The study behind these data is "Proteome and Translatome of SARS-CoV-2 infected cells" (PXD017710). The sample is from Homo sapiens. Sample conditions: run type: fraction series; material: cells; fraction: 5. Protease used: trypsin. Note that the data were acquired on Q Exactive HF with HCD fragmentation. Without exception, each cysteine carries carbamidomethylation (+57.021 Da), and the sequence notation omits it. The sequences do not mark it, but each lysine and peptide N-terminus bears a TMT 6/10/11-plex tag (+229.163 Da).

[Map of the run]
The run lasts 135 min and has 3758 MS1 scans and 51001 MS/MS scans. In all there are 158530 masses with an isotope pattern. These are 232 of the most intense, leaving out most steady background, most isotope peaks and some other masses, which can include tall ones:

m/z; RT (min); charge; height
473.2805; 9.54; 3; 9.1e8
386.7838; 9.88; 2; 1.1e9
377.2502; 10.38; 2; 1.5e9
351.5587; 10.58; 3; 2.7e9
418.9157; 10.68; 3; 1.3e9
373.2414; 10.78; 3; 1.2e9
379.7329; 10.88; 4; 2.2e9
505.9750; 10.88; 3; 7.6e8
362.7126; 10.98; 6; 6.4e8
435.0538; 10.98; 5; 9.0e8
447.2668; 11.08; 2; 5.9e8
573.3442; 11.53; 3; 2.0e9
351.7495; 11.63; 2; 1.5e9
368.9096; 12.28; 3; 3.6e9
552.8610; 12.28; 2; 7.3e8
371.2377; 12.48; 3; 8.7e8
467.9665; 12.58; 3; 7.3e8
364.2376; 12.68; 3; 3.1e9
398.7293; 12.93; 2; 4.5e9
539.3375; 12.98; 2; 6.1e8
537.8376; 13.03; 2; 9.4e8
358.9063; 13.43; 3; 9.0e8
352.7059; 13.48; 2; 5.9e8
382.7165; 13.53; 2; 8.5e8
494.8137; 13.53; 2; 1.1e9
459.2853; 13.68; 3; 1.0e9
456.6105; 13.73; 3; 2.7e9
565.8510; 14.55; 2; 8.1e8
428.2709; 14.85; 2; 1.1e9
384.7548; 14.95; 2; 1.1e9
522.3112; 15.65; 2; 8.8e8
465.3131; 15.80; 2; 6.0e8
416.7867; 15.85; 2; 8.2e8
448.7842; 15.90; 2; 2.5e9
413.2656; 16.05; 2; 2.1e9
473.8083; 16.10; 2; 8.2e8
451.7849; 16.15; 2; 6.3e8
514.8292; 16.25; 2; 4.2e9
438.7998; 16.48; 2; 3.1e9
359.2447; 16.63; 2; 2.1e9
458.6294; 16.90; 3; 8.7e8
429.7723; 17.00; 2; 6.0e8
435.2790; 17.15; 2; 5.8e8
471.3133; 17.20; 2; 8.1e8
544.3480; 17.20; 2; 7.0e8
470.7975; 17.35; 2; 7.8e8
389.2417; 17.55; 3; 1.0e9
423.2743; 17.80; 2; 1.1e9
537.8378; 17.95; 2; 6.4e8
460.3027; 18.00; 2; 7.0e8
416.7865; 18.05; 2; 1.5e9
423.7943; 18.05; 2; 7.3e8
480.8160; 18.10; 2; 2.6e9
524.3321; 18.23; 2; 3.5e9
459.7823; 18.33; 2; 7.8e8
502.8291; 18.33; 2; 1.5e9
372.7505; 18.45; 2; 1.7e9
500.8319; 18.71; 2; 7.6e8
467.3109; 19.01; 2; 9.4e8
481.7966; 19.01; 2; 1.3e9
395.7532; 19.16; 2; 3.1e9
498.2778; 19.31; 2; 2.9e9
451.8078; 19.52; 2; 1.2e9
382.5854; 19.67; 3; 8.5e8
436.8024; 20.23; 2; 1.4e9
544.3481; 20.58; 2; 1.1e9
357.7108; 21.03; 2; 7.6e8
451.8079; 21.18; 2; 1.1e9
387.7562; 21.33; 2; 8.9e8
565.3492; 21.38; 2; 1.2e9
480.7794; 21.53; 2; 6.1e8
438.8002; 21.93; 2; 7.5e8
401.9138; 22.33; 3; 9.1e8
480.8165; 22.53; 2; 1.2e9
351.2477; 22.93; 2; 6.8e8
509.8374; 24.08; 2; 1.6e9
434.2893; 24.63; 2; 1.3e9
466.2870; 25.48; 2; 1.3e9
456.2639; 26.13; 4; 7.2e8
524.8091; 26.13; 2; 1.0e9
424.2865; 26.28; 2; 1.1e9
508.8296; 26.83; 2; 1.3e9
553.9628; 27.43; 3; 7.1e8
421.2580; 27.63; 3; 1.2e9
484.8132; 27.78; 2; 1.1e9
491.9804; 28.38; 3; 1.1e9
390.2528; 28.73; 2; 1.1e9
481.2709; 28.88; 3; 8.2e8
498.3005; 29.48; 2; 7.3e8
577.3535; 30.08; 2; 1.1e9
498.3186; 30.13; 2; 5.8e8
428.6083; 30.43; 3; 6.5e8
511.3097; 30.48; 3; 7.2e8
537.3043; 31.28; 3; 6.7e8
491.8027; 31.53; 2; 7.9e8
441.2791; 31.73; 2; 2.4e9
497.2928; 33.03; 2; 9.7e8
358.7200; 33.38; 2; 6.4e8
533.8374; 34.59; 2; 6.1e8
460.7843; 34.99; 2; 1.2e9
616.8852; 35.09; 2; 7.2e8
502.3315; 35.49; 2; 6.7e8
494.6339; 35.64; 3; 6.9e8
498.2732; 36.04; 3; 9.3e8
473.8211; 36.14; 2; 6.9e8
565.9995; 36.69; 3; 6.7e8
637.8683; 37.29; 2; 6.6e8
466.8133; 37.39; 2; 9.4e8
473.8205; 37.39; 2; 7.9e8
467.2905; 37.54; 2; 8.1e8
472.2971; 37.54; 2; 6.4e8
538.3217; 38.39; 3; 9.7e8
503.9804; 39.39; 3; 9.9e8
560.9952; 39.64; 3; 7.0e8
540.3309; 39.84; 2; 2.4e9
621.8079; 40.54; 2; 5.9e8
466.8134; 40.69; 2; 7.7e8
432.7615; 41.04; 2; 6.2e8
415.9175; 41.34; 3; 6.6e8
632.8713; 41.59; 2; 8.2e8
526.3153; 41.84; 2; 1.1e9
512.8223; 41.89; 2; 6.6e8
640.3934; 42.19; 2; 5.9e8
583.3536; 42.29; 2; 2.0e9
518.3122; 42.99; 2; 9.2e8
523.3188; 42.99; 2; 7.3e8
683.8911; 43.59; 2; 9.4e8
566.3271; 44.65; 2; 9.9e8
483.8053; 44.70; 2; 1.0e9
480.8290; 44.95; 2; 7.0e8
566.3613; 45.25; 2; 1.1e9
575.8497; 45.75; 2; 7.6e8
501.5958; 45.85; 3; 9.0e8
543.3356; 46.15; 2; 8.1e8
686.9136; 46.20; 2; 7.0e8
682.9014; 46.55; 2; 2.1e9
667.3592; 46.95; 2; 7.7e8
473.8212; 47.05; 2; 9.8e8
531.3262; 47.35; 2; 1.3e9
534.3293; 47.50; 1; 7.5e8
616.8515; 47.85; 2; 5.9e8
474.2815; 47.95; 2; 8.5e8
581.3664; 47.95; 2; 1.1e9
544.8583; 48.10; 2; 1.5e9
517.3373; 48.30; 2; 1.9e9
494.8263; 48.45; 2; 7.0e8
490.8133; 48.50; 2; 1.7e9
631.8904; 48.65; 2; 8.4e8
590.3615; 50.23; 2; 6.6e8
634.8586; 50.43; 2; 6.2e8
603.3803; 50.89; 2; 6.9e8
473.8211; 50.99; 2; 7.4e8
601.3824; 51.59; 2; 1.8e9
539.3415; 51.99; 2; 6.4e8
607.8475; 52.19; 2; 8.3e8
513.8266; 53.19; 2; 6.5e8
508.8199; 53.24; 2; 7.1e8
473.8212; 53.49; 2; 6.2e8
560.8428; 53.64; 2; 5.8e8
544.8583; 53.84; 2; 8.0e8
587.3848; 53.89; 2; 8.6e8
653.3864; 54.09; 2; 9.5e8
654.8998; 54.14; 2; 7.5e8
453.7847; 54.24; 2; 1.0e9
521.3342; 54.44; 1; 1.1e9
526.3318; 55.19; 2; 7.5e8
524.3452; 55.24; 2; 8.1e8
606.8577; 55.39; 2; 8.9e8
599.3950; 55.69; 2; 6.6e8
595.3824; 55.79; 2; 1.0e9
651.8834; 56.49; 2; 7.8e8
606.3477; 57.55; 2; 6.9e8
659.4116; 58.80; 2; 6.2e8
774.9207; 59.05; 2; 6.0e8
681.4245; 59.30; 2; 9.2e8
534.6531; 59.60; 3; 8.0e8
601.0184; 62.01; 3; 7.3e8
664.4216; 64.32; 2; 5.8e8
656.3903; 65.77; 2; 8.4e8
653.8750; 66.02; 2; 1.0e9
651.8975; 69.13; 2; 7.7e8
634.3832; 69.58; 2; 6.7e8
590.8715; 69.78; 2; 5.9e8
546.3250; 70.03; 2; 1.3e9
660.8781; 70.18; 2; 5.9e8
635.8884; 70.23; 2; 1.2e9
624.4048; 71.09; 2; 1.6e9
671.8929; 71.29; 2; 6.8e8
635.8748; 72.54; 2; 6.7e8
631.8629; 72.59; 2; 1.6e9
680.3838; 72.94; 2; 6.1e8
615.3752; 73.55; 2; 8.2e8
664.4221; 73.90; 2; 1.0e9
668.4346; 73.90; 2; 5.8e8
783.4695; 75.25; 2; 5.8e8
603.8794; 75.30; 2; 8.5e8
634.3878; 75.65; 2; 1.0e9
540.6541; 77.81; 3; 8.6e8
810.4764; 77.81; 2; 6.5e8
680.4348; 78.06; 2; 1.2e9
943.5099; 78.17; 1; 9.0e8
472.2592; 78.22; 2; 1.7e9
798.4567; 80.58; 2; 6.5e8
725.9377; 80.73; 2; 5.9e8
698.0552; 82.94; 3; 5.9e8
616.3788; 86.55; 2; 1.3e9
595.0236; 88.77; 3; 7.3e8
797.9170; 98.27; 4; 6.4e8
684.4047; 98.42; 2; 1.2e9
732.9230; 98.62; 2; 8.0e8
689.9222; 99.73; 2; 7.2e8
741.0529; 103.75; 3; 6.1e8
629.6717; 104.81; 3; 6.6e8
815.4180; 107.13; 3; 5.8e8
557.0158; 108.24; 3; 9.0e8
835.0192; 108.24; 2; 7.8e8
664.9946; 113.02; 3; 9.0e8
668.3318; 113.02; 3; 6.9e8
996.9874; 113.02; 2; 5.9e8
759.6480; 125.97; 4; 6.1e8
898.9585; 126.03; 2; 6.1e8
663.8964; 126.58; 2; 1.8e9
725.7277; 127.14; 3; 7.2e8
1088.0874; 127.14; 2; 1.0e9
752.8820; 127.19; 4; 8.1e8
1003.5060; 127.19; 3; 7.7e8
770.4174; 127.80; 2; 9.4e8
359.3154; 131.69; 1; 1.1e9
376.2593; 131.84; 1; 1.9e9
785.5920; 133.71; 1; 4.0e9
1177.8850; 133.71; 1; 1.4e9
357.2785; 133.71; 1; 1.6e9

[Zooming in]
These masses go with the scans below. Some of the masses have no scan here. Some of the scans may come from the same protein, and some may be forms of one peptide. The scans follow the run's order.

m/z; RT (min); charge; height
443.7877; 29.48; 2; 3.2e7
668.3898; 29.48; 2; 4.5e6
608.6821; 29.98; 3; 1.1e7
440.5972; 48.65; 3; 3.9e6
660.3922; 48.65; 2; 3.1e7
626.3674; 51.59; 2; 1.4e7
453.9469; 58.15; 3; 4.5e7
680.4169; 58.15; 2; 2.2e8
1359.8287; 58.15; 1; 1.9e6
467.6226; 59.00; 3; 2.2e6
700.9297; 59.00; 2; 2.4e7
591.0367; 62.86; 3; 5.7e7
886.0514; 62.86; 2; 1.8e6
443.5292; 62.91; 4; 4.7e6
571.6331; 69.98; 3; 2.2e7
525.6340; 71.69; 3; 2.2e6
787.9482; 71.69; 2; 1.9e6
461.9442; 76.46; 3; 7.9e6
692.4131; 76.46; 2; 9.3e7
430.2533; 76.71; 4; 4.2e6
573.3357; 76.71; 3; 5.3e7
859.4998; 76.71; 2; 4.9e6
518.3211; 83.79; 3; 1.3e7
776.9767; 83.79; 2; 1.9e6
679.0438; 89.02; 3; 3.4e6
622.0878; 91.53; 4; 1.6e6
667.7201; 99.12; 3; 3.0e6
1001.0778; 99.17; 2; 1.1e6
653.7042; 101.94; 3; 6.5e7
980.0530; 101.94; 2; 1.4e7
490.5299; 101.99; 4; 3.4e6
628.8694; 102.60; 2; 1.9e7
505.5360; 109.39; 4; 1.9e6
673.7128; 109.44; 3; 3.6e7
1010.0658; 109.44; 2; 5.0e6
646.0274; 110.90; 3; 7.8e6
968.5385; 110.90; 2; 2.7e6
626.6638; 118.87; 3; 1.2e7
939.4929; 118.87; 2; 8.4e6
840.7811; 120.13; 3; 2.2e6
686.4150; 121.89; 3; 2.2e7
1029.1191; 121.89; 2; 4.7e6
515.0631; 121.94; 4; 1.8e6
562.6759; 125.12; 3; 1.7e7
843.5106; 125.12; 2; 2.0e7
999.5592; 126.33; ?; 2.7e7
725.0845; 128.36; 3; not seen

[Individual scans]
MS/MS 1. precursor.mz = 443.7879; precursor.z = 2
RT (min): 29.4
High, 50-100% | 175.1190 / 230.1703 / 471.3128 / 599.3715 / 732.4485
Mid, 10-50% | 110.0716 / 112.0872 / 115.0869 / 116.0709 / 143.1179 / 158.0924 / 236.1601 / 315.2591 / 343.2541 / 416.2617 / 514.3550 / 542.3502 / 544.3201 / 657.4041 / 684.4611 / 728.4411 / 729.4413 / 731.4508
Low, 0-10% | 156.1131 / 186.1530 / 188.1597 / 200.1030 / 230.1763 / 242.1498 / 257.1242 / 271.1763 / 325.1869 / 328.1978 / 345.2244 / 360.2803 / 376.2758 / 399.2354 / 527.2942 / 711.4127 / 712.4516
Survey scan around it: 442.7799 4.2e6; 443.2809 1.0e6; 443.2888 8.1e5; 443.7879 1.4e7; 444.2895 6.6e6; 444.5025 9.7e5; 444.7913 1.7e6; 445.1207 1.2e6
Proposed peptide: LAGALGR - 65% or LAGAGLR - 10%
The peaks leave doubt about the order of one residue pair.
Explained peaks, assuming the first:
y(1): 175.1190
cleaved tag: 230.1703
b(3): 471.3128
y(1)-NH3: 158.0924
b(1): 343.2541
b(4): 542.3502
a(1): 315.2591
imm. R-NH3: 112.0872
y(6): 544.3201
y(4): 416.2617
a(4): 514.3550
a(6): 684.4611
internal AGA: 200.1030
y(3)-NH3: 328.1978
y(6)-NH3: 527.2942
y(4)-NH3: 399.2354
y(3): 345.2244
internal GAL: 242.1498
b(6): 712.4516

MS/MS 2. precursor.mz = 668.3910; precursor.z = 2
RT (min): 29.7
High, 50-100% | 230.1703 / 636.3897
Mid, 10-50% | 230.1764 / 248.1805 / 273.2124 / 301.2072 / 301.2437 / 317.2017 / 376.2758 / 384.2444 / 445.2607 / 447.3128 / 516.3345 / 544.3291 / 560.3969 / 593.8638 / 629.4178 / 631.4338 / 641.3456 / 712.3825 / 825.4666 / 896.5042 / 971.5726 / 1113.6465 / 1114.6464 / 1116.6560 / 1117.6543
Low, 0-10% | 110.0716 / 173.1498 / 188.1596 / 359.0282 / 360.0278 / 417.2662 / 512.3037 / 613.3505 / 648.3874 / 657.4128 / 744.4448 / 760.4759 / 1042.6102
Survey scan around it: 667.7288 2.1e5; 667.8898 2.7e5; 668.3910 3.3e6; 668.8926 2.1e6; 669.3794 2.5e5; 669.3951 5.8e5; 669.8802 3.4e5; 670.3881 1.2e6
Proposed peptide: AM(ox)QEALAK - 99%
Explained peaks:
cleaved tag: 230.1703
parent-CH4SO^2: 636.3897
y(1): 376.2758
a(1): 273.2124
y(2): 447.3128
b(5)-CH4SO: 712.3825
b(4)-CH4SO: 641.3456
b(1): 301.2072
b(6)-CH4SO: 825.4666
y(4): 631.4338
y(7)-CH4SO: 971.5726
y(3): 560.3969
b(2)-CH4SO: 384.2444
b(7)-CH4SO: 896.5042
b(3)-CH4SO: 512.3037
y(5): 760.4759

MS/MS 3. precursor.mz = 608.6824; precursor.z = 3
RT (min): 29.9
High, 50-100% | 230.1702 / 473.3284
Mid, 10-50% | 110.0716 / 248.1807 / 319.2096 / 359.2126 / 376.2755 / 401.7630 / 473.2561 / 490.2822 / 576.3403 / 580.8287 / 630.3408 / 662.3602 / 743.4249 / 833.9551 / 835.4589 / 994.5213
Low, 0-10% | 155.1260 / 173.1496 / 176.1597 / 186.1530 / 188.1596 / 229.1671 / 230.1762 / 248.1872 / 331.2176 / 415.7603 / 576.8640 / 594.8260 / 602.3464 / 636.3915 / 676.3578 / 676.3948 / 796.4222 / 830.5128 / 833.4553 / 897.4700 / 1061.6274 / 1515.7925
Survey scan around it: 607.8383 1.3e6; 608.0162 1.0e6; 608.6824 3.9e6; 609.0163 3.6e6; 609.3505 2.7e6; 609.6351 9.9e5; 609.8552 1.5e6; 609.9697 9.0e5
Proposed peptide: ENKPTCYPK - 99%
Explained peaks:
cleaved tag: 230.1702
y(2): 473.3284
y(1): 376.2755
y(6): 994.5213
b(1): 359.2126
b(2): 473.2561
b(3)^2: 415.7603
b(6)^2: 594.8260
y(7)^2: 676.3948
y(3): 636.3915
a(1): 331.2176
y(4): 796.4222
b(3): 830.5128
b(7)^2: 676.3578
y(5): 897.4700

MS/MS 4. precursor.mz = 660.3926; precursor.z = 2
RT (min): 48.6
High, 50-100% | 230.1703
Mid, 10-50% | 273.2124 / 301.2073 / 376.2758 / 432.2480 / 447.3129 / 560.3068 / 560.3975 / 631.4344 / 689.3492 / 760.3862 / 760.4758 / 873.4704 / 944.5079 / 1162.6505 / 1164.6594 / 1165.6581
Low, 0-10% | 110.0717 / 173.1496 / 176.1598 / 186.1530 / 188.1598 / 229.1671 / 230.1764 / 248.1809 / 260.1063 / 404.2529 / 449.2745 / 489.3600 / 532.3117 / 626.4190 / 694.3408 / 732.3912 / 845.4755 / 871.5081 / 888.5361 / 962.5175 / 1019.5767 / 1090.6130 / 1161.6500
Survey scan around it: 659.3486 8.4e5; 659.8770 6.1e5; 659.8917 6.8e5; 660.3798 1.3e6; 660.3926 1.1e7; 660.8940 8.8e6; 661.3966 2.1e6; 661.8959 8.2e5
Against scan 2, this peptide measures about 16.00 Da lighter. Recurring here: scan 2's b(1), y(1), y(2), y(3), y(4) and y(5).
Proposed peptide: AMQEALAK - 99%
Explained peaks:
cleaved tag: 230.1703
b(5): 760.3862
b(4): 689.3492
b(1): 301.2073
y(1): 376.2758
y(2): 447.3129
b(2): 432.2480
b(6): 873.4704
a(1): 273.2124
y(4): 631.4344
b(3): 560.3068
y(3): 560.3975
b(7): 944.5079
y(5): 760.4758
a(2): 404.2529
a(3): 532.3117
y(7): 1019.5767
y(6): 888.5361
a(5): 732.3912
a(6): 845.4755
internal MQ: 260.1063
y(6)-NH3: 871.5081

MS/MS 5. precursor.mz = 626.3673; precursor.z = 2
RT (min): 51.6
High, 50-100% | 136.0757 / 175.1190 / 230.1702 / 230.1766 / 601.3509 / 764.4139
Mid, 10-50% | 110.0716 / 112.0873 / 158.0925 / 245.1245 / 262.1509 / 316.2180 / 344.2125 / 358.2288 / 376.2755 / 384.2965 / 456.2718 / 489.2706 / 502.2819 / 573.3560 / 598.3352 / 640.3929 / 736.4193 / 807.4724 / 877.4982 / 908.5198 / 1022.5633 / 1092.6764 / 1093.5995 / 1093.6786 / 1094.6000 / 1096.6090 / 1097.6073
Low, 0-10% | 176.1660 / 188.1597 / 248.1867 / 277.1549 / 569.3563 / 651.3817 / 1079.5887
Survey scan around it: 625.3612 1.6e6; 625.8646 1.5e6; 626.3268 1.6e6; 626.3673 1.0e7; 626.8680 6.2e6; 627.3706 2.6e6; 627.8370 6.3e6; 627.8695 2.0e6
Proposed peptide: NTGVYLISR - 99%
Explained peaks:
b(5): 764.4139
b(4): 601.3509
cleaved tag: 230.1702
y(1): 175.1190
imm. Y: 136.0757
b(6): 877.4982
b(3): 502.2819
y(1)-NH3: 158.0925
b(1): 344.2125
y(2)-NH3: 245.1245
a(4): 573.3560
a(5): 736.4193
y(7): 807.4724
y(8): 908.5198
y(2): 262.1509
a(1): 316.2180
imm. R-NH3: 112.0873
internal YL: 277.1549
y(5): 651.3817

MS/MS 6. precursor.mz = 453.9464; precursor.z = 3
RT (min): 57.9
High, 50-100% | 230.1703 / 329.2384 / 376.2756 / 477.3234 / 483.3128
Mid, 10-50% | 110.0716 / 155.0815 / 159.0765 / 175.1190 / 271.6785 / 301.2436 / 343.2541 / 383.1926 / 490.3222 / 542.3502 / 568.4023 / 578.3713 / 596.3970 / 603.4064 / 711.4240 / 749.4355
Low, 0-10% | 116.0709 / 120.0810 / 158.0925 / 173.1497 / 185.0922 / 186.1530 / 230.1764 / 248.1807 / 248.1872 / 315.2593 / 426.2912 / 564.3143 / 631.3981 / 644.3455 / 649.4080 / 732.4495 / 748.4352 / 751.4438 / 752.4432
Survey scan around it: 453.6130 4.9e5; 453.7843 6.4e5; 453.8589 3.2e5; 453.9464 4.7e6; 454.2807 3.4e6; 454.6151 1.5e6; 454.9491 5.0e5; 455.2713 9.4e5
Proposed peptide: VPGIDATTK - 99%
Explained peaks:
cleaved tag: 230.1703
b(3): 483.3128
b(1): 329.2384
y(1): 376.2756
y(2): 477.3234
a(1): 301.2436
b(5): 711.4240
y(3): 578.3713
b(4): 596.3970
internal PGID: 383.1926
a(4): 568.4023
internal PG: 155.0815
b(2): 426.2912
y(4): 649.4080
y(4)-H2O: 631.3981

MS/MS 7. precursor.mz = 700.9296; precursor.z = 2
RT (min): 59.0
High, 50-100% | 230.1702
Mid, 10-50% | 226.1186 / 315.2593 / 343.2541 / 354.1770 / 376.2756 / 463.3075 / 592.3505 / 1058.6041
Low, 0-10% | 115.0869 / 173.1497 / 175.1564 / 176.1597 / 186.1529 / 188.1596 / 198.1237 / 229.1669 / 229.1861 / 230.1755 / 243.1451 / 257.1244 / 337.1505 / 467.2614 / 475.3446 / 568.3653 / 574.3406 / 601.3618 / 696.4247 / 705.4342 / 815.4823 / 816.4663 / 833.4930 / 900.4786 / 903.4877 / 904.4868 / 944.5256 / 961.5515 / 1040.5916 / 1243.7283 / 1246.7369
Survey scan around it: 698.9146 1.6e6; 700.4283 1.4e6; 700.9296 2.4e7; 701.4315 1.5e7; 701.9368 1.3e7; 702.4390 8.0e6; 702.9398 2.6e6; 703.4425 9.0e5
Proposed peptide: IPQQLESK - 99%
Explained peaks:
cleaved tag: 230.1702
a(1): 315.2593
y(7): 1058.6041
b(1): 343.2541
y(2): 463.3075
y(3): 592.3505
internal PQQ: 354.1770
internal PQ: 226.1186
y(1): 376.2756
y(4): 705.4342
y(5): 833.4930
y(5)-NH3: 816.4663
y(6)-NH3: 944.5256
y(3)-H2O: 574.3406
y(6): 961.5515
internal PQ-CO: 198.1237
internal PQQL: 467.2614
y(5)-H2O: 815.4823
y(7)-H2O: 1040.5916
b(4): 696.4247
internal QQ: 257.1244
b(3): 568.3653

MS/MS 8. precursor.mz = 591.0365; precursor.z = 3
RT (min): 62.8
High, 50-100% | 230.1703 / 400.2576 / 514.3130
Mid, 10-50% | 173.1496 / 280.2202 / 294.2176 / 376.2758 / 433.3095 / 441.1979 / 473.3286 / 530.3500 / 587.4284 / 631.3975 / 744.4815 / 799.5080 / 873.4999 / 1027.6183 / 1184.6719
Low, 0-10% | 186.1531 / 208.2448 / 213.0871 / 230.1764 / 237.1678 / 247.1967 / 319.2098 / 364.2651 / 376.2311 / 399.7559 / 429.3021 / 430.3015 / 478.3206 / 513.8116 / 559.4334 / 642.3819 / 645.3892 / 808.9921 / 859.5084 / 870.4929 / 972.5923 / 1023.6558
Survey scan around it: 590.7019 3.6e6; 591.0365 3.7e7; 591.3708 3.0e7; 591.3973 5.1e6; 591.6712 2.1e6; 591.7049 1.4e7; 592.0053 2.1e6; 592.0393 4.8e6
Proposed peptide: KPDIDITGPK - 99%
Explained peaks:
b(5)^2: 514.3130
b(3)^2: 400.2576
cleaved tag: 230.1703
y(3): 530.3500
y(4): 631.3975
y(2): 473.3286
y(1): 376.2758
b(1): 587.4284
y(5): 744.4815
b(5): 1027.6183
b(1)^2: 294.2176
y(9): 1184.6719
b(3): 799.5080
internal PDID: 441.1979
y(2)^2: 237.1678
a(1): 559.4334
y(7): 972.5923
y(6): 859.5084
internal PD: 213.0871

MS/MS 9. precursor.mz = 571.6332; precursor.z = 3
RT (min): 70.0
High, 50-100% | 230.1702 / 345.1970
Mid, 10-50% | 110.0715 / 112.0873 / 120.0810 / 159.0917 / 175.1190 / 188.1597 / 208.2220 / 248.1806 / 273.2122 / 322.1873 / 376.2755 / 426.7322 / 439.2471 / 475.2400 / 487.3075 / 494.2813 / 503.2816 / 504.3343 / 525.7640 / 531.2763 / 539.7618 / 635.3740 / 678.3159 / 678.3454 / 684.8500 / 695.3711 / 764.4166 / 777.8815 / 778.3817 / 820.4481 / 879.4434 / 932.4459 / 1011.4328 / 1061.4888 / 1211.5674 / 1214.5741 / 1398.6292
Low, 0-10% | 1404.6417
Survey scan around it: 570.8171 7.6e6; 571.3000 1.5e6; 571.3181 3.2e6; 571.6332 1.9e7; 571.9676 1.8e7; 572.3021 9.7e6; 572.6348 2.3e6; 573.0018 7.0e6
Proposed peptide: DWFRDEMQK - 99%
Explained peaks:
cleaved tag: 230.1702
b(1): 345.1970
y(1): 376.2755
imm. F: 120.0810
b(2): 531.2763
y(2): 504.3343
b(5)-NH3: 932.4459
y(8)^2: 684.8500
imm. W: 159.0917
b(5)^2: 475.2400
y(2)-NH3: 487.3075
y(3): 635.3740
b(3): 678.3454
a(2): 503.2816
b(6)-NH3: 1061.4888
b(6)^2: 539.7618
y(4): 764.4166
y(5): 879.4434
imm. R-NH3: 112.0873

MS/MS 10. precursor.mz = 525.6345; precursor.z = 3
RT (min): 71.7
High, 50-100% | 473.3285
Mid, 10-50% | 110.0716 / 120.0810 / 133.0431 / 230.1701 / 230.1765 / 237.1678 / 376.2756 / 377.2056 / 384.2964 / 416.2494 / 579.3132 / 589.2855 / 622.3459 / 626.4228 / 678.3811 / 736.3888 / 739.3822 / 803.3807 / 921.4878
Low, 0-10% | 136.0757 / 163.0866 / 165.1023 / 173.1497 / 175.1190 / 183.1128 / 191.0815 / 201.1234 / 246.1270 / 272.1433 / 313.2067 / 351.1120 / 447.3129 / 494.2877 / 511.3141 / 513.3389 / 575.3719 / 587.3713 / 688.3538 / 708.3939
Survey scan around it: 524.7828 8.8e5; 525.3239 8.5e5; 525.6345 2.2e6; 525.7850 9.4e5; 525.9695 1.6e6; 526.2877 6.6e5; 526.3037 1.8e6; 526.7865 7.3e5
Proposed peptide: M(ox)PDVDISVPK - 99%
Explained peaks:
y(2): 473.3285
cleaved tag: 230.1701
y(1): 376.2756
b(5)-CH4SO: 739.3822
b(5): 803.3807
b(1): 377.2056
b(3): 589.2855
y(2)^2: 237.1678
b(4): 688.3538

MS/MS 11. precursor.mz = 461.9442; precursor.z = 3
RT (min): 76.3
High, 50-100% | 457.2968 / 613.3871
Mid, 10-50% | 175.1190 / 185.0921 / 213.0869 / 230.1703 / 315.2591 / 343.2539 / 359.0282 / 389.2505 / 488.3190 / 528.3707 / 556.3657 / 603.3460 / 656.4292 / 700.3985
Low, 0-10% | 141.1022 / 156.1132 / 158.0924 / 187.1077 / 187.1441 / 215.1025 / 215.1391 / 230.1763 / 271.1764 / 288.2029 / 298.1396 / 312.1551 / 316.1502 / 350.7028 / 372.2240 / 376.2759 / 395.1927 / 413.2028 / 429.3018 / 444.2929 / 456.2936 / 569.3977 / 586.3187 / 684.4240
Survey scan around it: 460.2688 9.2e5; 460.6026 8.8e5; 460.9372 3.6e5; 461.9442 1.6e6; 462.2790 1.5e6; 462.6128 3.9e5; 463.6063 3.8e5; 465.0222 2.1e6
Proposed peptide: LNVGAPDVTLR - 99%
Explained peaks:
b(2): 457.2968
b(4): 613.3871
y(4): 488.3190
y(5): 603.3460
internal PD: 213.0869
y(6): 700.3985
y(1): 175.1190
cleaved tag: 230.1703
b(1): 343.2539
b(3): 556.3657
a(3): 528.3707
internal PD-CO: 185.0921
y(3): 389.2505
a(1): 315.2591
a(5): 656.4292
y(1)-NH3: 158.0924
y(2)-NH3: 271.1764
a(2): 429.3018
internal TL-CO: 187.1441
b(5): 684.4240
internal PDV: 312.1551
y(3)-NH3: 372.2240
y(6)^2: 350.7028
internal TL: 215.1391
y(2): 288.2029
internal DV-CO: 187.1077
internal DVT-H2O: 298.1396
internal DV: 215.1025
internal DVT: 316.1502
internal PDVT: 413.2028
y(5)-NH3: 586.3187

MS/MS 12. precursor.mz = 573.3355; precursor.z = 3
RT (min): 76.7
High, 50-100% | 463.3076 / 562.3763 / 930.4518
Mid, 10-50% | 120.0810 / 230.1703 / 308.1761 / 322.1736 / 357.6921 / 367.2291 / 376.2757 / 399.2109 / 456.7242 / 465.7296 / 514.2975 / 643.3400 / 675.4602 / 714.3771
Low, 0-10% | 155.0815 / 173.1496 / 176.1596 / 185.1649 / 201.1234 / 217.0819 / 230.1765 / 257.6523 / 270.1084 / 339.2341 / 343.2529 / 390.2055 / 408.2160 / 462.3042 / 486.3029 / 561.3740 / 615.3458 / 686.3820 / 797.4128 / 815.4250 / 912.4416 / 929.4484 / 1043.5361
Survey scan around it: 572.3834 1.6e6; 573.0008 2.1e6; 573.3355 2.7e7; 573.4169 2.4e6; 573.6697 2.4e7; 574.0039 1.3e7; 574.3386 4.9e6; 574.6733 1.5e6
Proposed peptide: HFEATDILVSK - 99%
Explained peaks:
y(2): 463.3076
b(6): 930.4518
y(3): 562.3763
b(1): 367.2291
cleaved tag: 230.1703
b(3)^2: 322.1736
b(6)^2: 465.7296
b(4)^2: 357.6921
b(3): 643.3400
y(1): 376.2757
imm. F: 120.0810
b(2): 514.2975
y(4): 675.4602
b(5)-H2O^2: 399.2109
b(4): 714.3771
b(6)-H2O^2: 456.7242
a(1): 339.2341
b(7): 1043.5361
b(2)^2: 257.6523
b(5): 815.4250
b(6)-H2O: 912.4416
b(5)^2: 408.2160
a(3): 615.3458
internal TD: 217.0819
a(2): 486.3029
a(4): 686.3820
b(5)-H2O: 797.4128

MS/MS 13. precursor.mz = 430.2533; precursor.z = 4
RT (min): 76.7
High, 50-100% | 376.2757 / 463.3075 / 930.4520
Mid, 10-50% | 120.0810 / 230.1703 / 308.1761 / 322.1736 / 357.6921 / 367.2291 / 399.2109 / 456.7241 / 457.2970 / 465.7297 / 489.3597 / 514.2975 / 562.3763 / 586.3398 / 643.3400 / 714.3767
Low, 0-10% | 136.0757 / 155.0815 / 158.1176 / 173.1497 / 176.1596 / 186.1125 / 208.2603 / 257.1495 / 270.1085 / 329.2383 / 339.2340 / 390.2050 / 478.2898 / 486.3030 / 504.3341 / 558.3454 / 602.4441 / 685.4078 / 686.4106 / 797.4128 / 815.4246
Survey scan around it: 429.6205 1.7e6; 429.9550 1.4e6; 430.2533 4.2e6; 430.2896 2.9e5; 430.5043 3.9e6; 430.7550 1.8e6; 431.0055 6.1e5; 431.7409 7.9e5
Same neutral mass as scan 12, at another charge and at about the same time. The peaks in common include that scan's b(4), b(4)^2, b(5), b(6), b(6)^2, y(1), y(2) and y(3).
Proposed peptide: HFEATDILVSK - 99%
Explained peaks:
y(2): 463.3075
b(6): 930.4520
y(1): 376.2757
b(3)^2: 322.1736
cleaved tag: 230.1703
b(1): 367.2291
b(6)^2: 465.7297
b(4)^2: 357.6921
b(3): 643.3400
imm. F: 120.0810
y(3): 562.3763
b(5)-H2O^2: 399.2109
b(2): 514.2975
b(6)-H2O^2: 456.7241
b(4): 714.3767
a(1): 339.2340
b(5): 815.4246
a(2): 486.3030
b(5)-H2O: 797.4128

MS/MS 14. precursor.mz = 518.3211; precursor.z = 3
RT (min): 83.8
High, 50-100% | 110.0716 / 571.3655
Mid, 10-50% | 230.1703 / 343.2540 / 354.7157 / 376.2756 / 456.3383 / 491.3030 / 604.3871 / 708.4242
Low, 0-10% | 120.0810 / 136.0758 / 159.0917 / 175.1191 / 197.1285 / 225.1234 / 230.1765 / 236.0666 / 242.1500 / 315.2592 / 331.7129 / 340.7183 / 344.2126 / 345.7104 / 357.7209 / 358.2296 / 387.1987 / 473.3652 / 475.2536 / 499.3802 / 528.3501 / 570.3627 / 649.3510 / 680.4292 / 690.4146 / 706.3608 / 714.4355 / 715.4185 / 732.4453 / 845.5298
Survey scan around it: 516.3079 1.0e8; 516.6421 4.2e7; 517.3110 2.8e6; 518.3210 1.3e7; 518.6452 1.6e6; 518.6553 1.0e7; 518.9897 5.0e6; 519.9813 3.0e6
Proposed peptide: LLDHLQLDK - 99%
Explained peaks:
b(3): 571.3655
imm. H: 110.0716
y(1): 376.2756
cleaved tag: 230.1703
b(4)^2: 354.7157
b(4): 708.4242
y(2): 491.3030
y(3): 604.3871
b(1): 343.2540
b(2): 456.3383
y(4)-NH3: 715.4185
a(4): 680.4292
y(4): 732.4453
a(1): 315.2592
b(4)-H2O: 690.4146
b(4)-H2O^2: 345.7104
internal LQ: 242.1500
y(5): 845.5298
y(4)-H2O: 714.4355
y(4)-H2O^2: 357.7209

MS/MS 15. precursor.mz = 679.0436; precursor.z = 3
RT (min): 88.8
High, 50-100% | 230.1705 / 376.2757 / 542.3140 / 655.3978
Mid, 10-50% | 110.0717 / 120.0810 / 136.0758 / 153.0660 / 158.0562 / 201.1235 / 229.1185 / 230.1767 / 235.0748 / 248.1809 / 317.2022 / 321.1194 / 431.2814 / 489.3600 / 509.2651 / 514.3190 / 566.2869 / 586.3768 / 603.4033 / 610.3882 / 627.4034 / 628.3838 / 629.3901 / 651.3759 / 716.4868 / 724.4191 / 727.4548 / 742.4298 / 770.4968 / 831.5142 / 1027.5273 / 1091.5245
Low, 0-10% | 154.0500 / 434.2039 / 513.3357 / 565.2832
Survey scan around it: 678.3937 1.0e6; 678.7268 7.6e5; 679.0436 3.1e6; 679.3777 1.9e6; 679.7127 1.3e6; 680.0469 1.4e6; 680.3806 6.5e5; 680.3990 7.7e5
Proposed peptide: SPQISM(ox)SDIDLNLK - 99%
Explained peaks:
y(1): 376.2757
cleaved tag: 230.1705
b(3): 542.3140
b(4): 655.3978
y(3): 603.4033
y(2): 489.3600
b(1): 317.2022
a(4): 627.4034
y(5): 831.5142
b(5): 742.4298
internal IS: 201.1235
internal SM(ox): 235.0748
a(3): 514.3190
y(4): 716.4868
b(8)-CH4SO: 1027.5273
b(5)-H2O: 724.4191
y(3)-NH3: 586.3768
b(8): 1091.5245
internal DI: 229.1185

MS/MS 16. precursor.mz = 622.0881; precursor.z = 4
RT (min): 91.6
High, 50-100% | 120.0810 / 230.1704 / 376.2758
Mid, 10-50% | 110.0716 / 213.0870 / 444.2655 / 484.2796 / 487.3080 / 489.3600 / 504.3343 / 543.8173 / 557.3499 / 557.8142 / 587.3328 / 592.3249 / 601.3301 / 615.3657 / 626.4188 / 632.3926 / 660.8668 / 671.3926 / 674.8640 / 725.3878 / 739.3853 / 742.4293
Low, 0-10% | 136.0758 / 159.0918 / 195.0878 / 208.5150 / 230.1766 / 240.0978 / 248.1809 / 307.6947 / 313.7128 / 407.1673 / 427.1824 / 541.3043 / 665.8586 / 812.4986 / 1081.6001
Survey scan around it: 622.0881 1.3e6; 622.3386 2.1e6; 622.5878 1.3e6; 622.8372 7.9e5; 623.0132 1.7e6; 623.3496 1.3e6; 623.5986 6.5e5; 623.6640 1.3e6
Proposed peptide: VDINAPDVDVHGPDWHLK - 99%
Explained peaks:
y(1): 376.2758
cleaved tag: 230.1704
imm. H: 110.0716
b(2): 444.2655
y(2): 489.3600
b(4): 671.3926
internal PD: 213.0870
b(3): 557.3499
b(5): 742.4293
y(3): 626.4188
internal PDVD: 427.1824
y(4): 812.4986
internal HG: 195.0878
y(3)^2: 313.7128
y(7): 1081.6001
imm. W: 159.0918
internal HGPD: 407.1673
y(7)^2: 541.3043

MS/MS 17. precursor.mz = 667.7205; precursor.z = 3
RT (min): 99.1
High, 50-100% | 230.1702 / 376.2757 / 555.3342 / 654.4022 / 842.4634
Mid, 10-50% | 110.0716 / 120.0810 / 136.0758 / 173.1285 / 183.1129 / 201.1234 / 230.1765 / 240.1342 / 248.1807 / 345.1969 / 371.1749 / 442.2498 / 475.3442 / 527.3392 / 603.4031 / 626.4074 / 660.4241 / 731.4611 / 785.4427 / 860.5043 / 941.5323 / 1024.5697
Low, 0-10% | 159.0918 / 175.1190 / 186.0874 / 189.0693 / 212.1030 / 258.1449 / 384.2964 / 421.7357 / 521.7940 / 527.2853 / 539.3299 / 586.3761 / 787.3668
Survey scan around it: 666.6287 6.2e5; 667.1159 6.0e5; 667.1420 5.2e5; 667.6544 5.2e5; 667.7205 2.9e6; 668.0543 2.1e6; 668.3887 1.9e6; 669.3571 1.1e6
Proposed peptide: DPIVMGVTVEAGQVK - 99%
Explained peaks:
b(4): 654.4022
y(1): 376.2757
b(6): 842.4634
b(3): 555.3342
cleaved tag: 230.1702
b(5): 785.4427
y(4): 660.4241
y(2): 475.3442
b(1): 345.1969
internal GVT-H2O: 240.1342
y(5): 731.4611
b(8)-H2O: 1024.5697
internal VT: 201.1234
internal VT-CO: 173.1285
a(3): 527.3392
a(4): 626.4074
y(6): 860.5043
b(7): 941.5323
internal VT-H2O: 183.1129
y(3): 603.4031
b(2): 442.2498
internal GQ: 186.0874
internal GVT: 258.1449
internal MG: 189.0693
y(3)-NH3: 586.3761

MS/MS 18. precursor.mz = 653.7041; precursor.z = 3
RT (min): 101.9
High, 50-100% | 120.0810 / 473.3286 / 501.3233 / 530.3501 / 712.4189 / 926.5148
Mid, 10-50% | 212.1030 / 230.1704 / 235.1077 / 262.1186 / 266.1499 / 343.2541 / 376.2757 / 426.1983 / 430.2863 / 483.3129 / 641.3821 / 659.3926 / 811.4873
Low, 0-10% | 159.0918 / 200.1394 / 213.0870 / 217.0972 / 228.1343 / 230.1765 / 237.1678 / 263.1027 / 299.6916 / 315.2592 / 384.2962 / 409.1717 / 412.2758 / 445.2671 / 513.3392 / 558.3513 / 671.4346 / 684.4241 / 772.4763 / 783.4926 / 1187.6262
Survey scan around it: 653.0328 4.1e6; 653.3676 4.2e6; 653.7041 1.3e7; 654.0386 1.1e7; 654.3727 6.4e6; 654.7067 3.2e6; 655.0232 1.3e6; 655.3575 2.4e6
Proposed peptide: ISAPNVDFNLEGPK - 99%
Explained peaks:
b(3): 501.3233
b(5): 712.4189
imm. F: 120.0810
y(3): 530.3501
y(2): 473.3286
b(7): 926.5148
cleaved tag: 230.1704
y(1): 376.2757
y(4): 659.3926
b(2): 430.2863
b(1): 343.2541
internal PN: 212.1030
internal PNVD: 426.1983
y(4)-H2O: 641.3821
internal DF-CO: 235.1077
b(3)-H2O: 483.3129
b(6): 811.4873
internal FN: 262.1186
a(5): 684.4241
a(1): 315.2592
y(5): 772.4763
a(6): 783.4926
internal NL-CO: 200.1394
y(2)^2: 237.1678
internal NL: 228.1343
b(9): 1187.6262
b(2)-H2O: 412.2758
internal DF: 263.1027

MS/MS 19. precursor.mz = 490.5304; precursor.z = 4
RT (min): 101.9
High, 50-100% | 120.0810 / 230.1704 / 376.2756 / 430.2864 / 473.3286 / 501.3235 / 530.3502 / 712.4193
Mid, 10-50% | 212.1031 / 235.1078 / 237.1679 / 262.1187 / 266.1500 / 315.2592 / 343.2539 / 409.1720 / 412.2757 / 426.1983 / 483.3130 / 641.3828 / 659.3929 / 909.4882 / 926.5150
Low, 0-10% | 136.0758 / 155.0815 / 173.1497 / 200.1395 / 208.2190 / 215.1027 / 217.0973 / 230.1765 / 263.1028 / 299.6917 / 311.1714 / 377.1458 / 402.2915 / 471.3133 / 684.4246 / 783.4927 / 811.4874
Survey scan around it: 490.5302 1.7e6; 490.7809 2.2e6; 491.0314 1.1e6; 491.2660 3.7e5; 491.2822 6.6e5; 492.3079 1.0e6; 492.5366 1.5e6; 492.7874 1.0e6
The same neutral mass as scan 18, at another charge and at about the same time. Recurring here: scan 18's b(5), b(6), b(7), y(1), y(2), y(2)^2, y(3) and y(4).
Proposed peptide: ISAPNVDFNLEGPK - 99%
Explained peaks:
b(3): 501.3235
y(1): 376.2756
imm. F: 120.0810
y(2): 473.3286
y(3): 530.3502
b(5): 712.4193
b(2): 430.2864
cleaved tag: 230.1704
y(2)^2: 237.1679
b(7): 926.5150
b(1): 343.2539
internal DF-CO: 235.1078
internal PN: 212.1031
y(4): 659.3929
b(3)-H2O: 483.3130
y(4)-H2O: 641.3828
internal PNVD: 426.1983
b(2)-H2O: 412.2757
a(1): 315.2592
internal FN: 262.1187
b(7)-NH3: 909.4882
internal DF: 263.1028
a(5): 684.4246
b(6): 811.4874
a(2): 402.2915
internal DFN: 377.1458
internal VD: 215.1027
a(6): 783.4927
internal GP: 155.0815
internal PNV: 311.1714

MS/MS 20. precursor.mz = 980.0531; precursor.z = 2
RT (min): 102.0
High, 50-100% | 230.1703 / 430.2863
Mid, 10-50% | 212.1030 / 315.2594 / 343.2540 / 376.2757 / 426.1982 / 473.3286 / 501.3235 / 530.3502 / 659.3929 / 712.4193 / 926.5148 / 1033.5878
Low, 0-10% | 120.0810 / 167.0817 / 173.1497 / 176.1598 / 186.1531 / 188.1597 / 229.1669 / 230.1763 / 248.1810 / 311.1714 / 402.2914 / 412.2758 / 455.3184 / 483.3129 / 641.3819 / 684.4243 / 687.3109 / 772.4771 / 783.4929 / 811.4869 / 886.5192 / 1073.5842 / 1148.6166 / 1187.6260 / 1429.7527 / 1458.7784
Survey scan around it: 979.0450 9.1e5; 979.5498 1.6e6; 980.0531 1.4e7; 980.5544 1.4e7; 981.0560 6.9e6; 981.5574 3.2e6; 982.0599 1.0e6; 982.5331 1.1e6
Same neutral mass as scan 19, in a different charge state and at about the same time. Recurring here: that scan's b(3), b(5), b(6), b(7), y(1), y(2), y(3) and y(4).
Proposed peptide: ISAPNVDFNLEGPK - 99%
Explained peaks:
cleaved tag: 230.1703
b(2): 430.2863
y(2): 473.3286
y(3): 530.3502
b(3): 501.3235
b(1): 343.2540
a(1): 315.2594
b(7): 926.5148
y(1): 376.2757
y(4): 659.3929
b(5): 712.4193
internal PN: 212.1030
internal PNVD: 426.1982
y(7): 1033.5878
b(3)-H2O: 483.3129
b(9): 1187.6260
y(5): 772.4771
y(11): 1458.7784
b(2)-H2O: 412.2758
a(2): 402.2914
internal PNV: 311.1714
b(6): 811.4869
a(6): 783.4929
y(8): 1148.6166
y(6): 886.5192
imm. F: 120.0810
y(4)-H2O: 641.3819
a(5): 684.4243
y(2)-H2O: 455.3184
b(11): 1429.7527
internal PNVDFN: 687.3109
b(8): 1073.5842

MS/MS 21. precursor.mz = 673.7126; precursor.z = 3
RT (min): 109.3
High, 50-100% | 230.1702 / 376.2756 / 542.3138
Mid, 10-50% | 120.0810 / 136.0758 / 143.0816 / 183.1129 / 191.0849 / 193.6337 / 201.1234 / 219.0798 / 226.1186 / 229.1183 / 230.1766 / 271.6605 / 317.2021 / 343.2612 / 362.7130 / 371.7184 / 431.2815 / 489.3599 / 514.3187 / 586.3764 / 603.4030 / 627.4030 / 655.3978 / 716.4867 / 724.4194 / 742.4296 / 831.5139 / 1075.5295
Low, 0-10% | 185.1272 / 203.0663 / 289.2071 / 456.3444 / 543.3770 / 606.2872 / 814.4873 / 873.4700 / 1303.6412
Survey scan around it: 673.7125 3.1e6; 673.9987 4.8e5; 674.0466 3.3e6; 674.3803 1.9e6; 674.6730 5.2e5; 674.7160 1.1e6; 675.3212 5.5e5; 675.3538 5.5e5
Compared with scan 15, this peptide measures about 15.99 Da lighter. The peaks in common include scan 15's b(3), b(4), b(5), y(1), y(2), y(3), y(4) and y(5). Moved by the same mass: that scan's b(8) to 1075.5295.
Proposed peptide: SPQISMSDIDLNLK - 99%
Explained peaks:
b(3): 542.3138
y(1): 376.2756
cleaved tag: 230.1702
y(3): 603.4030
b(4): 655.3978
y(2): 489.3599
b(5): 742.4296
b(1): 317.2021
b(5)-H2O: 724.4194
b(8): 1075.5295
a(4): 627.4030
internal IS: 201.1234
y(5): 831.5139
y(4): 716.4867
a(3): 514.3187
internal SM-CO: 191.0849
internal SM: 219.0798
y(3)-NH3: 586.3764
internal DI: 229.1183
internal PQ: 226.1186
internal IS-H2O: 183.1129
b(6): 873.4700
internal SD: 203.0663
a(1): 289.2071
b(10): 1303.6412
y(5)-NH3: 814.4873

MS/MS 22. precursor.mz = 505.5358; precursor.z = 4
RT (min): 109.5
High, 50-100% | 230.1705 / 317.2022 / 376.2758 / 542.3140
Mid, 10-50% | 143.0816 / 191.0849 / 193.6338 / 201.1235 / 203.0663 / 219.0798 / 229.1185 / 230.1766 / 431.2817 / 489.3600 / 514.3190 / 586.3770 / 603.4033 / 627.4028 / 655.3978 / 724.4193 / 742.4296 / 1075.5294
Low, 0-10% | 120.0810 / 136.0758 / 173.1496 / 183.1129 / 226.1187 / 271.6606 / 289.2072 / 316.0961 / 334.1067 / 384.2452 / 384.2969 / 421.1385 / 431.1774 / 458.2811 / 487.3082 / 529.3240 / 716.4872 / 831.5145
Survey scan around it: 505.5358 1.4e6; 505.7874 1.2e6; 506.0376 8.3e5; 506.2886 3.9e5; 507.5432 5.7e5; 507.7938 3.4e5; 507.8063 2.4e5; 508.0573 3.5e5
Same neutral mass as scan 21, at another charge and at about the same time. Shared peaks include scan 21's b(4), b(5), b(8), y(1), y(2), y(3), y(4) and y(5).
Proposed peptide: SPQISMSDIDLNLK - 99%
Explained peaks:
y(1): 376.2758
b(3): 542.3140
cleaved tag: 230.1705
b(1): 317.2022
y(2): 489.3600
a(3): 514.3190
internal IS: 201.1235
y(3): 603.4033
b(4): 655.3978
b(5): 742.4296
internal SM-CO: 191.0849
y(3)-NH3: 586.3770
b(5)-H2O: 724.4193
internal SM: 219.0798
internal DI: 229.1185
a(4): 627.4028
b(8): 1075.5294
internal SD: 203.0663
y(4): 716.4872
internal IS-H2O: 183.1129
y(5): 831.5145
internal MSD: 334.1067
internal SDID: 431.1774
a(1): 289.2072
internal MSD-H2O: 316.0961
internal PQ: 226.1187
internal SMSD: 421.1385

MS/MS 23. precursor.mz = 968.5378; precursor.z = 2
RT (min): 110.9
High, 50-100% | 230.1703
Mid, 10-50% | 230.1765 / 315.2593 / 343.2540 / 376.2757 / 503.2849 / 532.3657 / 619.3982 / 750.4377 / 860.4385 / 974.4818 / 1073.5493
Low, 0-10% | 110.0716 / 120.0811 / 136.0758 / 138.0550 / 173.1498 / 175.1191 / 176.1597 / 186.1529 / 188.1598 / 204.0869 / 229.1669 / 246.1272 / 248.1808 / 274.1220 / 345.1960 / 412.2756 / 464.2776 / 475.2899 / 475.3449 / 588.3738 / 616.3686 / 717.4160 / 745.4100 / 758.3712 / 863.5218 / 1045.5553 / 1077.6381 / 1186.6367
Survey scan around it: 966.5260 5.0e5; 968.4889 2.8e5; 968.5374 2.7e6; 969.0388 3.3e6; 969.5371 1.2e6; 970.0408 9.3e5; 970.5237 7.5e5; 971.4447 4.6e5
Proposed peptide: ICLEDNVLMSGVK - 99%
Explained peaks:
cleaved tag: 230.1703
y(1): 376.2757
b(6): 974.4818
b(2): 503.2849
b(5): 860.4385
a(1): 315.2593
b(1): 343.2540
y(4): 619.3982
b(7): 1073.5493
y(3): 532.3657
y(5): 750.4377
b(4): 745.4100
y(6): 863.5218
a(2): 475.2899
b(3): 616.3686
b(8): 1186.6367
a(3): 588.3738
y(2): 475.3449
internal CL-CO: 246.1272
a(7): 1045.5553
internal CL: 274.1220
a(4): 717.4160

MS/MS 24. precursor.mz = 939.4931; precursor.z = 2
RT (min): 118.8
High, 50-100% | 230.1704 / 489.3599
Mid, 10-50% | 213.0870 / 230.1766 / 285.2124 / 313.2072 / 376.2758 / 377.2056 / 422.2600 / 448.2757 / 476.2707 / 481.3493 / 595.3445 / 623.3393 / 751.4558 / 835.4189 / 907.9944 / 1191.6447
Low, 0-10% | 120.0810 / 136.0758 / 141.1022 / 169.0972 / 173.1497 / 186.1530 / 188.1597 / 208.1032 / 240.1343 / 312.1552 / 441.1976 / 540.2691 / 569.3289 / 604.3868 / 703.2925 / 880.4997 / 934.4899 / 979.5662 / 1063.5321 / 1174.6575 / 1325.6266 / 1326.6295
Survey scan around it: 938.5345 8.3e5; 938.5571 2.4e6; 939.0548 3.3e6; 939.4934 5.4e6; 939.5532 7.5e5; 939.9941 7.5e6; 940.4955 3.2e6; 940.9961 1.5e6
Proposed peptide: M(ox)YFPDVEFDIK - 99%
Explained peaks:
cleaved tag: 230.1704
y(2): 489.3599
b(2)-CH4SO: 476.2707
y(1): 376.2758
b(3)-CH4SO: 623.3393
b(5)-CH4SO: 835.4189
b(1): 377.2056
y(8): 1191.6447
y(4): 751.4558
y(6): 979.5662
b(2): 540.2691
y(3): 604.3868
imm. F: 120.0810
internal PDVE: 441.1976
b(9)-CH4SO 13C: 1326.6295
internal PDV: 312.1552
b(9)-CH4SO: 1325.6266
imm. Y: 136.0758
y(5): 880.4997
b(7)-CH4SO: 1063.5321
internal PDVEFD: 703.2925
b(6)-CH4SO: 934.4899

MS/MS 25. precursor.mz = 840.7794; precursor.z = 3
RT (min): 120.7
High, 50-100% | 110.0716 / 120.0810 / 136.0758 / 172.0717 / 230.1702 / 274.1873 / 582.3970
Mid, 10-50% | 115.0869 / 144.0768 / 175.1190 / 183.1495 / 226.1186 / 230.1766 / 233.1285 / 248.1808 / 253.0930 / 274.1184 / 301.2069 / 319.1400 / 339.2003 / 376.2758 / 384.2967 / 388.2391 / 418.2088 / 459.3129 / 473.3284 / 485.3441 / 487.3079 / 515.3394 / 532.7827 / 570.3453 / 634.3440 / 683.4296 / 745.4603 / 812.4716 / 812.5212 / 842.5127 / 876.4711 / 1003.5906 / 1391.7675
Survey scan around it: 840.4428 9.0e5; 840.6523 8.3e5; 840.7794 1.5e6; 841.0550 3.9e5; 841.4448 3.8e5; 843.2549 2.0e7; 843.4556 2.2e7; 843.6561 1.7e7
Proposed peptide: ASVM(ox)LEHDPQYAVILAFDVR via the M+1 peak - 90%
Explained peaks:
imm. H: 110.0716
cleaved tag: 230.1702
y(2): 274.1873
imm. Y: 136.0758
imm. F: 120.0810
b(3): 487.3079
y(1): 175.1190
b(4)-CH4SO: 570.3453
b(6)-CH4SO: 812.4716
b(4): 634.3440
b(5)-CH4SO: 683.4296
y(12): 1391.7675
a(3): 459.3129
b(2): 388.2391
b(1): 301.2069
y(9): 1003.5906
b(6): 876.4711

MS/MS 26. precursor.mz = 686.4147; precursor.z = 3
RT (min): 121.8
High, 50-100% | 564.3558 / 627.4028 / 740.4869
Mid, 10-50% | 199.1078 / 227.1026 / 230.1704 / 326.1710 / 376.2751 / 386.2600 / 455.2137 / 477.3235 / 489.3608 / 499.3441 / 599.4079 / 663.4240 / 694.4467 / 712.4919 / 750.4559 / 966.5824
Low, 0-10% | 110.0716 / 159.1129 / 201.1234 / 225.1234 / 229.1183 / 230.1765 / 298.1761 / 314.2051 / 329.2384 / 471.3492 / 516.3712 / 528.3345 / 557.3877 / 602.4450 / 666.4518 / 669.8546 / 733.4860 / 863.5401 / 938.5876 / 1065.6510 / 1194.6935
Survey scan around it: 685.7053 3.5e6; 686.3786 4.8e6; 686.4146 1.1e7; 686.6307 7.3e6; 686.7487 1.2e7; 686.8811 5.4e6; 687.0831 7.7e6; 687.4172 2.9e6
Proposed peptide: VGIQLPEVELSVSTK - 99%
Explained peaks:
b(4): 627.4028
b(5): 740.4869
y(3): 564.3558
internal PE: 227.1026
y(1): 376.2751
cleaved tag: 230.1704
b(7): 966.5824
b(3): 499.3441
y(5): 750.4559
y(2): 477.3235
y(4): 663.4240
internal PE-CO: 199.1078
a(5): 712.4919
b(2): 386.2600
internal PEV: 326.1710
internal PEVE: 455.2137
a(4): 599.4079
internal EV: 229.1183
b(1): 329.2384
a(3): 471.3492
internal LS: 201.1234
b(9): 1194.6935
b(8): 1065.6510
a(7): 938.5876
y(6): 863.5401

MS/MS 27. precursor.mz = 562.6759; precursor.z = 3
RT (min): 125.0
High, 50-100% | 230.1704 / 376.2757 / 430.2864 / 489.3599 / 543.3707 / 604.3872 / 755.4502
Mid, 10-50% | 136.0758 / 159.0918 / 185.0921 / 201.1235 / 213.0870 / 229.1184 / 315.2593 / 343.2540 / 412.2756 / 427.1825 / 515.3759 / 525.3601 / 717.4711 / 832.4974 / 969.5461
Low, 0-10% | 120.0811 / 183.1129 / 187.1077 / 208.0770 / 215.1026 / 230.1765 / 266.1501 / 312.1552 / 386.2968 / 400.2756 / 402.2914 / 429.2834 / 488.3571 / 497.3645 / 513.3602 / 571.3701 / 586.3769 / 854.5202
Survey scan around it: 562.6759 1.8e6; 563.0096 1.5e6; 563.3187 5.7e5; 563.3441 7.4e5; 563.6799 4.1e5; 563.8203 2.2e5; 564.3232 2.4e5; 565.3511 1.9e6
Proposed peptide: ISIPDVDLDLK - 99%
Explained peaks:
b(2): 430.2864
y(1): 376.2757
y(2): 489.3599
b(5): 755.4502
b(3): 543.3707
cleaved tag: 230.1704
y(3): 604.3872
internal PD: 213.0870
a(3): 515.3759
internal SI: 201.1235
b(1): 343.2540
b(7): 969.5461
b(3)-H2O: 525.3601
internal PDVD: 427.1825
a(1): 315.2593
b(2)-H2O: 412.2756
internal DL: 229.1184
y(4): 717.4711
y(5): 832.4974
internal PD-CO: 185.0921
y(3)-H2O: 586.3769
internal PDV: 312.1552
a(2): 402.2914
internal SI-H2O: 183.1129
internal DV: 215.1026
internal DV-CO: 187.1077
b(6): 854.5202

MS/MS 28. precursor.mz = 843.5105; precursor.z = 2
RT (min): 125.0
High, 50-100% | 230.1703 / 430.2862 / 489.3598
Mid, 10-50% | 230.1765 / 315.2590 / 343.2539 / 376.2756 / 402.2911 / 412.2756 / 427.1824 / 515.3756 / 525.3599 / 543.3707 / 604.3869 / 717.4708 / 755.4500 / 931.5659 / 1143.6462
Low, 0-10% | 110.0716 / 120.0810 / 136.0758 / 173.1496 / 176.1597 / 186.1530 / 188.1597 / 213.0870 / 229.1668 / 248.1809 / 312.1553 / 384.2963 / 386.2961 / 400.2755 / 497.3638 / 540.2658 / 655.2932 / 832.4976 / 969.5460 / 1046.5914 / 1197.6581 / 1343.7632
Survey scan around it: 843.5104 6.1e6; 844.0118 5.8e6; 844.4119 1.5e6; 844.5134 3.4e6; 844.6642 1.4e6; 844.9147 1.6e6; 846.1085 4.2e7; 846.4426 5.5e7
Same neutral mass as scan 27, at another charge and at about the same time. Recurring here: that scan's b(3), b(5), b(7), y(1), y(2), y(3), y(4) and y(5).
Proposed peptide: ISIPDVDLDLK - 99%
Explained peaks:
cleaved tag: 230.1703
b(2): 430.2862
y(2): 489.3598
b(1): 343.2539
y(1): 376.2756
a(1): 315.2590
y(8): 1143.6462
a(3): 515.3756
b(3): 543.3707
y(4): 717.4708
b(2)-H2O: 412.2756
b(5): 755.4500
internal PDVD: 427.1824
y(3): 604.3869
y(6): 931.5659
b(3)-H2O: 525.3599
a(2): 402.2911
internal PD: 213.0870
internal PDVDLD: 655.2932
b(7): 969.5460
y(5): 832.4976
b(9): 1197.6581
internal PDV: 312.1553
y(10): 1343.7632
internal PDVDL: 540.2658
y(7): 1046.5914

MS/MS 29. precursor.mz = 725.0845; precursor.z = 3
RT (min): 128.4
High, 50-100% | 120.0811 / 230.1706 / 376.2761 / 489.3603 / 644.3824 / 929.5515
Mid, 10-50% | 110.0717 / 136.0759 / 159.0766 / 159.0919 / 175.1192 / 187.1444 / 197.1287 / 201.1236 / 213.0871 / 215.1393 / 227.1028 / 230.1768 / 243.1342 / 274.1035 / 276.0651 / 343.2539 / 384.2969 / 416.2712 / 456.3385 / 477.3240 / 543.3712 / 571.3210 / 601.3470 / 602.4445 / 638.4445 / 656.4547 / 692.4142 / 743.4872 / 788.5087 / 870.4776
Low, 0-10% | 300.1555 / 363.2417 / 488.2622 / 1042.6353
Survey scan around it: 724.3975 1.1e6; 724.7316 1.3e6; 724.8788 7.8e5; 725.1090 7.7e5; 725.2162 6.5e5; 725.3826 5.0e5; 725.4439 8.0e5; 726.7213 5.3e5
Proposed peptide: not identified
Part of the spectrum fits: ILSISADIETIGEILK [z=3] - y(1) 376.2761, b(2) 456.3385, y(2) 489.3603, b(3) 543.3712, y(3) 602.4445, b(4) 656.4547, b(5) 743.4872, y(5) 788.5087, b(7) 929.5515, b(8) 1042.6353

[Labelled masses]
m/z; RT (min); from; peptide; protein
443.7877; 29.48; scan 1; LAGALGR (uncertain); UGT8, if the peptide is right
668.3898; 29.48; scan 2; AM(ox)QEALAK; EIF5B
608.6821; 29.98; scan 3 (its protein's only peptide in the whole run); ENKPTCYPK; USP8 (rests on one peptide)
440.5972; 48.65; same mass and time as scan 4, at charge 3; AMQEALAK; EIF5B
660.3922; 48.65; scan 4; AMQEALAK; EIF5B
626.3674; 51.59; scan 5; NTGVYLISR; UGT8
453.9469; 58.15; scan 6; VPGIDATTK; AHNAK
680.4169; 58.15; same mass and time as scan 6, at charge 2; VPGIDATTK; AHNAK
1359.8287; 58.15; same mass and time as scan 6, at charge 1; VPGIDATTK; AHNAK
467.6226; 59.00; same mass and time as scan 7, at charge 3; IPQQLESK; EIF5B
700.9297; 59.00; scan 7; IPQQLESK; EIF5B
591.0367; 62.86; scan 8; KPDIDITGPK; AHNAK
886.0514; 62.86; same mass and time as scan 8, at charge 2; KPDIDITGPK; AHNAK
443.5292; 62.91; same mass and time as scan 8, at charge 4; KPDIDITGPK; AHNAK
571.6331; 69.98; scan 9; DWFRDEMQK; EIF5B
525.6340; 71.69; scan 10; M(ox)PDVDISVPK; AHNAK
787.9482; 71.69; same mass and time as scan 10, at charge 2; M(ox)PDVDISVPK; AHNAK
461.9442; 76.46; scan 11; LNVGAPDVTLR; AHNAK
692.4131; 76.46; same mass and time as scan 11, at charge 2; LNVGAPDVTLR; AHNAK
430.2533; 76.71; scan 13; HFEATDILVSK; EIF5B
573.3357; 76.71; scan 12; HFEATDILVSK; EIF5B
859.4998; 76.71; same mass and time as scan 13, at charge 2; HFEATDILVSK; EIF5B
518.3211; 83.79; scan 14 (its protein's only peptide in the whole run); LLDHLQLDK; SPG21 (rests on one peptide)
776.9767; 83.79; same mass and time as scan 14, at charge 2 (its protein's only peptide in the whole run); LLDHLQLDK; SPG21 (rests on one peptide)
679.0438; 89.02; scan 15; SPQISM(ox)SDIDLNLK; AHNAK
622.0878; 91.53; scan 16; VDINAPDVDVHGPDWHLK; AHNAK
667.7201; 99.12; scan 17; DPIVMGVTVEAGQVK; EIF5B
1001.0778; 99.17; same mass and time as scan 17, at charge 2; DPIVMGVTVEAGQVK; EIF5B
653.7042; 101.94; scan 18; ISAPNVDFNLEGPK; AHNAK
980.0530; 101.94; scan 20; ISAPNVDFNLEGPK; AHNAK
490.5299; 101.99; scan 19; ISAPNVDFNLEGPK; AHNAK
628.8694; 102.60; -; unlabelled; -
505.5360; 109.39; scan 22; SPQISMSDIDLNLK; AHNAK
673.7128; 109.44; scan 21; SPQISMSDIDLNLK; AHNAK
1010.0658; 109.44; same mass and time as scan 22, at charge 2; SPQISMSDIDLNLK; AHNAK
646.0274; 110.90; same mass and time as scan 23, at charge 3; ICLEDNVLMSGVK; FAM3C
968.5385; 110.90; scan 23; ICLEDNVLMSGVK; FAM3C
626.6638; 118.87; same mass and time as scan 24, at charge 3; M(ox)YFPDVEFDIK; AHNAK
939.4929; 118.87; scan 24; M(ox)YFPDVEFDIK; AHNAK
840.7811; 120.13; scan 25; ASVM(ox)LEHDPQYAVILAFDVR via the M+1 peak; EIF5B
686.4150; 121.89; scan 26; VGIQLPEVELSVSTK; AHNAK
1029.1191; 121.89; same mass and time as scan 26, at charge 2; VGIQLPEVELSVSTK; AHNAK
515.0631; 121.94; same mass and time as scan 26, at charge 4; VGIQLPEVELSVSTK; AHNAK
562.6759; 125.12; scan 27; ISIPDVDLDLK; AHNAK
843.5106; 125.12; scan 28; ISIPDVDLDLK; AHNAK
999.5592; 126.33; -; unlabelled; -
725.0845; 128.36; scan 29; unlabelled; -

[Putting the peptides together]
- Scans 2, 4, 7, 9, 12, 13, 17 and 25: 6 peptides of Eukaryotic translation initiation factor 5B (EIF5B, O60841). These scans cover residues 343-350, 454-461, 1021-1040, 1106-1120, 1175-1185 and 1196-1204 of its 1220 residues.
- Scans 6, 8, 10, 11, 15, 16, 18, 19, 20, 21, 22, 24, 26, 27 and 28: 10 peptides of Neuroblast differentiation-associated protein AHNAK (AHNAK, Q09666). These scans cover residues 3375-3384, 3584-3601, 4516-4529, 4849-4859, 5088-5098, 5145-5154, 5347-5366, 5447-5460 and 5874-5888 of its 5890 residues.